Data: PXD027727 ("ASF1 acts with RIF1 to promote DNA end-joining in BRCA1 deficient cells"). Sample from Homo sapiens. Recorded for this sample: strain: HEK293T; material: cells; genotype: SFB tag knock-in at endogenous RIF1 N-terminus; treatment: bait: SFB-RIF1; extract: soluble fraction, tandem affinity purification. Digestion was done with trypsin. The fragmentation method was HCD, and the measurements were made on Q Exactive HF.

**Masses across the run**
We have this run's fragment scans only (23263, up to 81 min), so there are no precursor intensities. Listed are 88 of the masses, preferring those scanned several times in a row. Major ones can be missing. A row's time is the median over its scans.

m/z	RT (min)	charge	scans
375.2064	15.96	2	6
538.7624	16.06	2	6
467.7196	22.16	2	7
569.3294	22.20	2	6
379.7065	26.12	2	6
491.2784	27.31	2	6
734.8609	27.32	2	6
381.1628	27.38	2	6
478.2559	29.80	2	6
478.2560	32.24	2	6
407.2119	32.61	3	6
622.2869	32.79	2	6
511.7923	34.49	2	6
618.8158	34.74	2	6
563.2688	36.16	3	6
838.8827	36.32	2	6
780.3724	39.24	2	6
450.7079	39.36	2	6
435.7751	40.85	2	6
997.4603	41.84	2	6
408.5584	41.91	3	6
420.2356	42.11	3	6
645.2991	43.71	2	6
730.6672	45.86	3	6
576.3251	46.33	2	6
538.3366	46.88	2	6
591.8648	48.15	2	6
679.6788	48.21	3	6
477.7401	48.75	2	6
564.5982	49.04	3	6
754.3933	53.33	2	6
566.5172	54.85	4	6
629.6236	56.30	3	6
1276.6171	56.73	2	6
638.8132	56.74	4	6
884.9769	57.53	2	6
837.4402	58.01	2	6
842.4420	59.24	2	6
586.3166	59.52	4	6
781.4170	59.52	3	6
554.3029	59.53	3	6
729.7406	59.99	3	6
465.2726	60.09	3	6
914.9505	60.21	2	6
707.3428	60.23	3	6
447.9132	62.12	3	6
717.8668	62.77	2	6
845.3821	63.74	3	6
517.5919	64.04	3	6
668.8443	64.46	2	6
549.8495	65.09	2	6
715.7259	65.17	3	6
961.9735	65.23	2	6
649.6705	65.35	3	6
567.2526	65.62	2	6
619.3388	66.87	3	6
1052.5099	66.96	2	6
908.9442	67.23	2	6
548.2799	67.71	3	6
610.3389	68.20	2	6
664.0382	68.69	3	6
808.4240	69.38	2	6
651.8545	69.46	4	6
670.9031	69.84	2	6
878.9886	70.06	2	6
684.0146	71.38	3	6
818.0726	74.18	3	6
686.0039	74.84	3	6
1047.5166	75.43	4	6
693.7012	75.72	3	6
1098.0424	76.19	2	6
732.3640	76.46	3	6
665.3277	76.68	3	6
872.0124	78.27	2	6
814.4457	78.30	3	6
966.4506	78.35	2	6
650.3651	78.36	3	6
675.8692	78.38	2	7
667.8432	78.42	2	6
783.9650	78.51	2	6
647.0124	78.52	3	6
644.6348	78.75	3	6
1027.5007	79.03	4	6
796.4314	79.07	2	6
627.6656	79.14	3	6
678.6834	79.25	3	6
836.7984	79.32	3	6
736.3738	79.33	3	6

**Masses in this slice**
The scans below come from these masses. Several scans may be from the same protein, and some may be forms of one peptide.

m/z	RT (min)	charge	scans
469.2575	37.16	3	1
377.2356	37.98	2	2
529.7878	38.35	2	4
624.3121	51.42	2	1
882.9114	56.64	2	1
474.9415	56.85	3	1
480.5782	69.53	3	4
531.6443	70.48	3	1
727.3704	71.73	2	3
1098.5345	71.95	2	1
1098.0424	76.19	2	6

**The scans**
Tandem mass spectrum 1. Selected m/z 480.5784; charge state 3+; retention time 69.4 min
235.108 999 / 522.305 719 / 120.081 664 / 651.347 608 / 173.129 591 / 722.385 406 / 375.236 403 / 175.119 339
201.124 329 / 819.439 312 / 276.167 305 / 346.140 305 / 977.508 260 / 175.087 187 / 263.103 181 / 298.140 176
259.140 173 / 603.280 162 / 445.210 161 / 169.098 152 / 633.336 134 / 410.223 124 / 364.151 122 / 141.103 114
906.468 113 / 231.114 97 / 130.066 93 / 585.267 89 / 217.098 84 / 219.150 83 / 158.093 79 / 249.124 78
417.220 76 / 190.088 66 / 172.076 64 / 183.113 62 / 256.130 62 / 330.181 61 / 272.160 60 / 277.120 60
Peak assignments:
| m/z | ion |
|---|---|
| 235.108 | a(2) |
| 522.305 | y(4) |
| 120.081 | imm F |
| 651.347 | y(5) |
| 173.129 | internal-TV-CO |
| 722.385 | y(6) |
| 375.236 | y(3) |
| 175.119 | y(1) |
| 201.124 | internal-TV |
| 819.439 | y(7) |
| 276.167 | y(2) |
| 346.140 | b(3)-H2O |
| 977.508 | y(9) |
| 263.103 | b(2) |
| 298.140 | internal-PAE |
| 259.140 | y(2)-NH3 |
| 603.280 | b(6)-H2O |
| 445.210 | b(4)-H2O |
| 169.098 | internal-PA |
| 633.336 | y(5)-H2O |
| 410.223 | y(7)++ |
| 364.151 | b(3) |
| 141.103 | internal-PA-CO |
| 906.468 | y(8) |
| 231.114 | internal-FT-H2O |
| 158.093 | y(1)-NH3 |
| 249.124 | internal-FT |
| 183.113 | internal-TV-H2O |
| 256.130 | internal-ASP |
| 272.160 | internal-TVA |
| 277.120 | internal-EF |
Sequence: DFTVASPAEFVTR
Est. probability: 99%

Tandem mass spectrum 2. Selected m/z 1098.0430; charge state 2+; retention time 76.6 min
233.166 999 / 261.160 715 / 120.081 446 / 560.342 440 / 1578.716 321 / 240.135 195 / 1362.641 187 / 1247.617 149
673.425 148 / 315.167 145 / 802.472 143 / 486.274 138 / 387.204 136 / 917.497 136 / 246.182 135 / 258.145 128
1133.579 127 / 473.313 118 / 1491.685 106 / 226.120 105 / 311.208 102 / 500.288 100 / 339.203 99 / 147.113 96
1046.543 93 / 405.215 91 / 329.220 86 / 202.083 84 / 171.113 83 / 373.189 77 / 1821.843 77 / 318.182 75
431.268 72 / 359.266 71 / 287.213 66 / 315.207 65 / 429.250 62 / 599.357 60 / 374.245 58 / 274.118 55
Peak assignments:
| m/z | ion |
|---|---|
| 233.166 | a(2) |
| 261.160 | b(2) |
| 120.081 | imm F |
| 560.342 | y(5) |
| 1578.716 | y(14) |
| 240.135 | internal-IGS-H2O |
| 1362.641 | y(12) |
| 1247.617 | y(11) |
| 673.425 | y(6) |
| 315.167 | internal-ISN |
| 802.472 | y(7) |
| 917.497 | y(8) |
| 246.182 | y(2) |
| 258.145 | internal-IGS |
| 1133.579 | y(10) |
| 473.313 | y(4) |
| 1491.685 | y(13) |
| 500.288 | b(5)-H2O |
| 147.113 | y(1) |
| 1046.543 | y(9) |
| 202.083 | internal-NS |
| 171.113 | internal-IG |
| 1821.843 | y(17) |
| 431.268 | b(4) |
| 359.266 | y(3) |
| 599.357 | b(6)-H2O |
| 374.245 | b(3) |
Sequence: FIIGSVSEDNSEDEISNLVK
Est. probability: 99%

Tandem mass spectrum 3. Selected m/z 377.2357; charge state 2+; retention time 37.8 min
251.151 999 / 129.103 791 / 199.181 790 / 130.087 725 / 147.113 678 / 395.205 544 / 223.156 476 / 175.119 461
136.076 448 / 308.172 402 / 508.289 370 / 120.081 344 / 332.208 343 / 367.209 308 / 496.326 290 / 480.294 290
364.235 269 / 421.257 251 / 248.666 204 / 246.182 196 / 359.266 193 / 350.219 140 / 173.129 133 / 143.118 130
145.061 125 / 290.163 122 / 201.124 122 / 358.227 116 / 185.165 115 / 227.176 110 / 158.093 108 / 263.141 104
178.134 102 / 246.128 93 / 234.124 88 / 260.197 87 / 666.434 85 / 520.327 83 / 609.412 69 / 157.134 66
Peak assignments:
| m/z | ion |
|---|---|
| 129.103 | y(1)-H2O |
| 130.087 | y(1)-NH3 |
| 147.113 | y(1) |
| 395.205 | b(4) |
| 308.172 | internal-GLH |
| 508.289 | b(5) |
| 367.209 | a(4) |
| 496.326 | y(4) |
| 480.294 | a(5) |
| 364.235 | internal-LHL |
| 421.257 | internal-GLHL |
| 248.666 | y(4)++ |
| 246.182 | y(2) |
| 359.266 | y(3) |
| 350.219 | internal-HLV |
| 145.061 | b(2) |
| 666.434 | y(6) |
| 609.412 | y(5) |
Sequence: SGLHLVK
Est. probability: 99%

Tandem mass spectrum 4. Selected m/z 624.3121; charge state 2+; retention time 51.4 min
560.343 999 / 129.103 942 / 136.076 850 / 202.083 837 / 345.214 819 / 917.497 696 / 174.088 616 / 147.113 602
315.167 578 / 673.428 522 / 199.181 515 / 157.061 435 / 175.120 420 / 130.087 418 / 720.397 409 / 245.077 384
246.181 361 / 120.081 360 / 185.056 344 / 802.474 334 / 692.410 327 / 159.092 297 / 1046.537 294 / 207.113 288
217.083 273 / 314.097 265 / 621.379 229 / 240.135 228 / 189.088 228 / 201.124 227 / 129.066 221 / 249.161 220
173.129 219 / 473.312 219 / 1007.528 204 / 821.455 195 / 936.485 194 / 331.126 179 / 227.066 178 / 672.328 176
Relative to scan 2, the neutral mass is about 947.46 Da lighter. The peaks in common include that scan's y(1), y(2), y(4), y(5), y(6), y(7), y(8) and y(9).
Peak assignments:
| m/z | ion |
|---|---|
| 560.343 | y(5) |
| 129.103 | y(1)-H2O |
| 202.083 | b(2) |
| 917.497 | y(8) |
| 174.088 | a(2) |
| 147.113 | y(1) |
| 315.167 | internal-ISN |
| 673.428 | y(6) |
| 130.087 | y(1)-NH3 |
| 245.077 | internal-ED |
| 246.181 | y(2) |
| 185.056 | b(2)-NH3 |
| 802.474 | y(7) |
| 1046.537 | y(9) |
| 217.083 | internal-SE |
| 314.097 | b(3)-NH3 |
| 189.088 | internal-SE-CO |
| 201.124 | internal-IS |
| 173.129 | internal-IS-CO |
| 473.312 | y(4) |
| 331.126 | b(3) |
| 227.066 | internal-ED-H2O |
Sequence: NSEDEISNLVK
Est. probability: 99%

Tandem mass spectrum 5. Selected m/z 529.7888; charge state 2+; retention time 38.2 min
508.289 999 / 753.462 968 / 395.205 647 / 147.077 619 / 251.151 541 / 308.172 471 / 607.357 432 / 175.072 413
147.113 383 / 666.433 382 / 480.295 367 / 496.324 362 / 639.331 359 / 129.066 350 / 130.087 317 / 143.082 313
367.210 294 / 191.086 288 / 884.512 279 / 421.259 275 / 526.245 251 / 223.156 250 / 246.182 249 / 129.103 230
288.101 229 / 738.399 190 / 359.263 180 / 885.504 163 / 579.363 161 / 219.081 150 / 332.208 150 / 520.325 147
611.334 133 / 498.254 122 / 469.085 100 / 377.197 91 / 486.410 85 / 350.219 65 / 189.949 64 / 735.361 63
Against scan 3, this peptide measures about 305.11 Da heavier. Recurring here: that scan's y(1), y(2), y(3), y(4) and y(6).
Peak assignments:
| m/z | ion |
|---|---|
| 753.462 | y(7) |
| 395.205 | internal-SGLH |
| 147.077 | a(2) |
| 308.172 | internal-GLH |
| 175.072 | b(2) |
| 147.113 | y(1) |
| 666.433 | y(6) |
| 496.324 | y(4) |
| 130.087 | y(1)-NH3 |
| 884.512 | y(8) |
| 421.259 | internal-GLHL |
| 246.182 | y(2) |
| 129.103 | y(1)-H2O |
| 288.101 | b(3)-H2O |
| 359.263 | y(3) |
| 350.219 | internal-HLV |
Sequence: SSMSGLHLVK
Est. probability: 99%

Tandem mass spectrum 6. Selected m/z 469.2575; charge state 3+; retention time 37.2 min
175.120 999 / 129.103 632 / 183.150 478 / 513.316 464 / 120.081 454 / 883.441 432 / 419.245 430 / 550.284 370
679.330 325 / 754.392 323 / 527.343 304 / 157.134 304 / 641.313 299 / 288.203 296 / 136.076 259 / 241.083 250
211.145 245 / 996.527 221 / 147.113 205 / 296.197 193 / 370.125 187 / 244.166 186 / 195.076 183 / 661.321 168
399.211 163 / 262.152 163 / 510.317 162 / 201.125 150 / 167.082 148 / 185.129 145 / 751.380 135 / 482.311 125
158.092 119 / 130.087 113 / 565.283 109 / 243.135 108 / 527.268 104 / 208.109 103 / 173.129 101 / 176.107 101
Peak assignments:
| m/z | ion |
|---|---|
| 175.120 | y(1) |
| 883.441 | y(7) |
| 754.392 | y(6) |
| 157.134 | a(2) |
| 641.313 | y(5) |
| 996.527 | y(8) |
| 399.211 | y(3) |
| 262.152 | y(2) |
| 185.129 | b(2) |
| 158.092 | y(1)-NH3 |
| 527.268 | y(4) |
Sequence: LAQPLELNQHSR
Est. probability: 99%

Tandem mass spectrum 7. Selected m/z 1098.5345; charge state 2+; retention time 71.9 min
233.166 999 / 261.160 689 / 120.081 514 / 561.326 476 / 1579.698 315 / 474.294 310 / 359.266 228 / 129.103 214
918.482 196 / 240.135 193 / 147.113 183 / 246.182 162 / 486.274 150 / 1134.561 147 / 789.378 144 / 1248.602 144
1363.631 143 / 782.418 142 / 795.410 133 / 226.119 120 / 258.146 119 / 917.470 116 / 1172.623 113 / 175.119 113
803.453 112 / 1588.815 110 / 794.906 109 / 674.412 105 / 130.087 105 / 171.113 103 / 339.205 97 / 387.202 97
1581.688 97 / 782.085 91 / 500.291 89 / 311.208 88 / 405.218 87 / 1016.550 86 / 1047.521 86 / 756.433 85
Against scan 2, this peptide measures about 0.98 Da heavier. The peaks in common include that scan's b(2), y(1), y(2) and y(3). Shifted by that mass: that scan's y(4) to 474.294, y(5) to 561.326, y(6) to 674.412, y(7) to 803.453, y(8) to 918.482.
Peak assignments:
| m/z | ion |
|---|---|
| 233.166 | a(2) |
| 261.160 | b(2) |
| 120.081 | imm F |
| 561.326 | y(5) |
| 1579.698 | y(14) |
| 474.294 | y(4) |
| 359.266 | y(3) |
| 129.103 | y(1)-H2O |
| 918.482 | y(8) |
| 240.135 | internal-IGS-H2O |
| 147.113 | y(1) |
| 246.182 | y(2) |
| 1134.561 | y(10) |
| 1248.602 | y(11) |
| 1363.631 | y(12) |
| 258.146 | internal-IGS |
| 803.453 | y(7) |
| 674.412 | y(6) |
| 130.087 | y(1)-NH3 |
| 171.113 | internal-IG |
| 500.291 | b(5)-H2O |
| 1047.521 | y(9) |
Sequence: FIIGSVSEDNSEDEISN(+0.98)LVK
Est. probability: 99%

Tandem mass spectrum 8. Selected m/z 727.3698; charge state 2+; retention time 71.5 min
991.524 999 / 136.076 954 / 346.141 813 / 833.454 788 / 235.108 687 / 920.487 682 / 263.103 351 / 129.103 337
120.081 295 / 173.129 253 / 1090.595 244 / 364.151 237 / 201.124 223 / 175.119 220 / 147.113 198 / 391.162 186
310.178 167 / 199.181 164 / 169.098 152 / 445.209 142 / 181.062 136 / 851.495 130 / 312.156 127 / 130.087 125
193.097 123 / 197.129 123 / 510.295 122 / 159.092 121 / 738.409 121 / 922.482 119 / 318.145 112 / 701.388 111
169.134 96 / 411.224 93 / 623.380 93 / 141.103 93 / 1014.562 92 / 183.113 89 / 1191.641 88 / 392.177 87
Relative to scan 1, the neutral mass is about 14.01 Da heavier. The peaks in common include that scan's b(2), b(3) and y(1). Shifted by that mass: scan 1's y(7) to 833.454, y(8) to 920.487, y(9) to 991.524.
Peak assignments:
| m/z | ion |
|---|---|
| 991.524 | y(9) |
| 346.141 | b(3)-H2O |
| 833.454 | y(7) |
| 235.108 | a(2) |
| 920.487 | y(8) |
| 263.103 | b(2) |
| 120.081 | imm F |
| 173.129 | internal-TV-CO |
| 1090.595 | y(10) |
| 364.151 | b(3) |
| 201.124 | internal-TV |
| 175.119 | y(1) |
| 169.098 | internal-PA |
| 445.209 | b(4)-H2O |
| 312.156 | internal-PAE(+14.02) |
| 141.103 | internal-PA-CO |
| 183.113 | internal-TV-H2O |
| 1191.641 | y(11) |
Sequence: DFTVASPAE(+14.02)FVTR
Est. probability: 80%

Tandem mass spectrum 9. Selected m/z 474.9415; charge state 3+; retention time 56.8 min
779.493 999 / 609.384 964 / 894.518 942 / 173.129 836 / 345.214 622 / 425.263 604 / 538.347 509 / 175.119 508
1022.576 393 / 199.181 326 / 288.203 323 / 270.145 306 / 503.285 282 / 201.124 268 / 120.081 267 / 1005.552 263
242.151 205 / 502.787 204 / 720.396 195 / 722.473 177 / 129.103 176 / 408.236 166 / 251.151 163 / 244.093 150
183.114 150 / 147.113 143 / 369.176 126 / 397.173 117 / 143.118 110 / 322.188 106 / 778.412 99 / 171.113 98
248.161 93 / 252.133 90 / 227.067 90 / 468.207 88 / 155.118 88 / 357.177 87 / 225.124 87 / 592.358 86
Peak assignments:
| m/z | ion |
|---|---|
| 779.493 | y(7) |
| 609.384 | y(5) |
| 894.518 | y(8) |
| 173.129 | a(2) |
| 425.263 | y(3) |
| 538.347 | y(4) |
| 175.119 | y(1) |
| 1022.576 | y(9) |
| 288.203 | y(2) |
| 270.145 | b(3)-H2O |
| 201.124 | b(2) |
| 1005.552 | y(9)-NH3 |
| 242.151 | internal-LQ |
| 502.787 | y(9)-H2O++ |
| 722.473 | y(6) |
| 408.236 | y(3)-NH3 |
| 251.151 | internal-LH |
| 244.093 | internal-QD |
| 183.114 | b(2)-H2O |
| 143.118 | internal-GL-CO |
| 322.188 | internal-ALH |
| 171.113 | internal-GL |
| 357.177 | internal-LQD |
| 592.358 | y(5)-NH3 |
Sequence: ISSLQDGLALHIR
Est. probability: 99%

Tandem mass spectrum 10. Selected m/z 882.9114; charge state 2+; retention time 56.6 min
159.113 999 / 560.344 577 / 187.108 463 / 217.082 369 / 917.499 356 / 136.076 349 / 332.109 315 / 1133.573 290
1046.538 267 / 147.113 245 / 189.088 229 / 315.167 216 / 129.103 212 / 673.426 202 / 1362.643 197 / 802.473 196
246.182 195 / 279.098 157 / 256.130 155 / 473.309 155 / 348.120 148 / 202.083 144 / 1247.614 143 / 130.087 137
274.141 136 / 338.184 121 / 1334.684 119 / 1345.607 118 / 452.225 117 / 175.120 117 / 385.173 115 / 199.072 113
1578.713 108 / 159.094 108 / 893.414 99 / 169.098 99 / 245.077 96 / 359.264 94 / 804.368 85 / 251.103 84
Against scan 2, the neutral mass is about 430.26 Da lighter. The peaks in common include scan 2's y(6), y(7), y(8), y(9), y(10), y(11), y(12) and y(14).
Peak assignments:
| m/z | ion |
|---|---|
| 159.113 | a(2) |
| 560.344 | y(5) |
| 187.108 | b(2) |
| 217.082 | internal-SE |
| 917.499 | y(8) |
| 332.109 | internal-SED |
| 1133.573 | y(10) |
| 1046.538 | y(9) |
| 147.113 | y(1) |
| 189.088 | internal-SE-CO |
| 315.167 | internal-ISN |
| 129.103 | y(1)-H2O |
| 673.426 | y(6) |
| 1362.643 | y(12) |
| 802.473 | y(7) |
| 246.182 | y(2) |
| 256.130 | b(3)-H2O |
| 473.309 | y(4) |
| 202.083 | internal-NS |
| 1247.614 | y(11) |
| 130.087 | y(1)-NH3 |
| 274.141 | b(3) |
| 1345.607 | y(12)-NH3 |
| 385.173 | b(4)-H2O |
| 199.072 | internal-SE-H2O |
| 1578.713 | y(14) |
| 169.098 | b(2)-H2O |
| 245.077 | internal-ED |
| 359.264 | y(3) |
Sequence: SVSEDNSEDEISNLVK
Est. probability: 99%

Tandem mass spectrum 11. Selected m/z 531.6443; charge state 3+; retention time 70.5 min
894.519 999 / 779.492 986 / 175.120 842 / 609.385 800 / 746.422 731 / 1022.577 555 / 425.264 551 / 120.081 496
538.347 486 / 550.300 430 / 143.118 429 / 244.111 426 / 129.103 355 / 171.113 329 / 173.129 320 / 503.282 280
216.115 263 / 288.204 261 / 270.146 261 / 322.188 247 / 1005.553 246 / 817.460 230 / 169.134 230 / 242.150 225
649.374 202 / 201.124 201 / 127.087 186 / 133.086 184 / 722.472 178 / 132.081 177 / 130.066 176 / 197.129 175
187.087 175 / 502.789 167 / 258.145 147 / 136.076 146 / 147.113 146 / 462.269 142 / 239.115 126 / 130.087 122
Against scan 9, the neutral mass is about 170.11 Da heavier. The peaks in common include that scan's y(2), y(3), y(4), y(5), y(6), y(7), y(8) and y(9).
Peak assignments:
| m/z | ion |
|---|---|
| 894.519 | y(8) |
| 779.492 | y(7) |
| 175.120 | y(1) |
| 609.385 | y(5) |
| 1022.577 | y(9) |
| 425.264 | y(3) |
| 538.347 | y(4) |
| 143.118 | a(2) |
| 171.113 | b(2) |
| 173.129 | internal-IS-CO |
| 503.282 | y(9)-NH3++ |
| 288.204 | y(2) |
| 322.188 | internal-ALH |
| 1005.553 | y(9)-NH3 |
| 242.150 | internal-LQ |
| 201.124 | internal-IS |
| 722.472 | y(6) |
| 502.789 | y(9)-H2O++ |
| 258.145 | internal-GIS |
Sequence: LGISSLQDGLALHIR
Est. probability: 99%

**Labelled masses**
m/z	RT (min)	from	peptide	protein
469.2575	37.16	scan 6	LAQPLELNQHSR	ACACA
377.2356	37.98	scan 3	SGLHLVK	ACACA (or a close relative)
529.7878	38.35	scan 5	SSMSGLHLVK	ACACA
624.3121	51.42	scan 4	NSEDEISNLVK	ACACA
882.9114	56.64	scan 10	SVSEDNSEDEISNLVK	ACACA
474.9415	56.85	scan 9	ISSLQDGLALHIR	ACACA
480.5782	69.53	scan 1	DFTVASPAEFVTR	ACACA (or a close relative)
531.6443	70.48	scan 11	LGISSLQDGLALHIR	ACACA
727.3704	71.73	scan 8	DFTVASPAE(+14.02)FVTR (uncertain)	ACACA (or a close relative), if the peptide is right
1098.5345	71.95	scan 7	FIIGSVSEDNSEDEISN(+0.98)LVK	ACACA
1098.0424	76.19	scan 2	FIIGSVSEDNSEDEISNLVK	ACACA

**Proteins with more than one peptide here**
- Scans 1, 2, 3, 4, 5, 6, 7, 9, 10 and 11: 9 peptides of Acetyl-CoA carboxylase 1 (ACACA, Q13085). These scans cover residues 7-38, 62-86 and 99-111 of its 2346 residues. 2 of the peptides could also come from a close relative. Scan 8 may belong here too.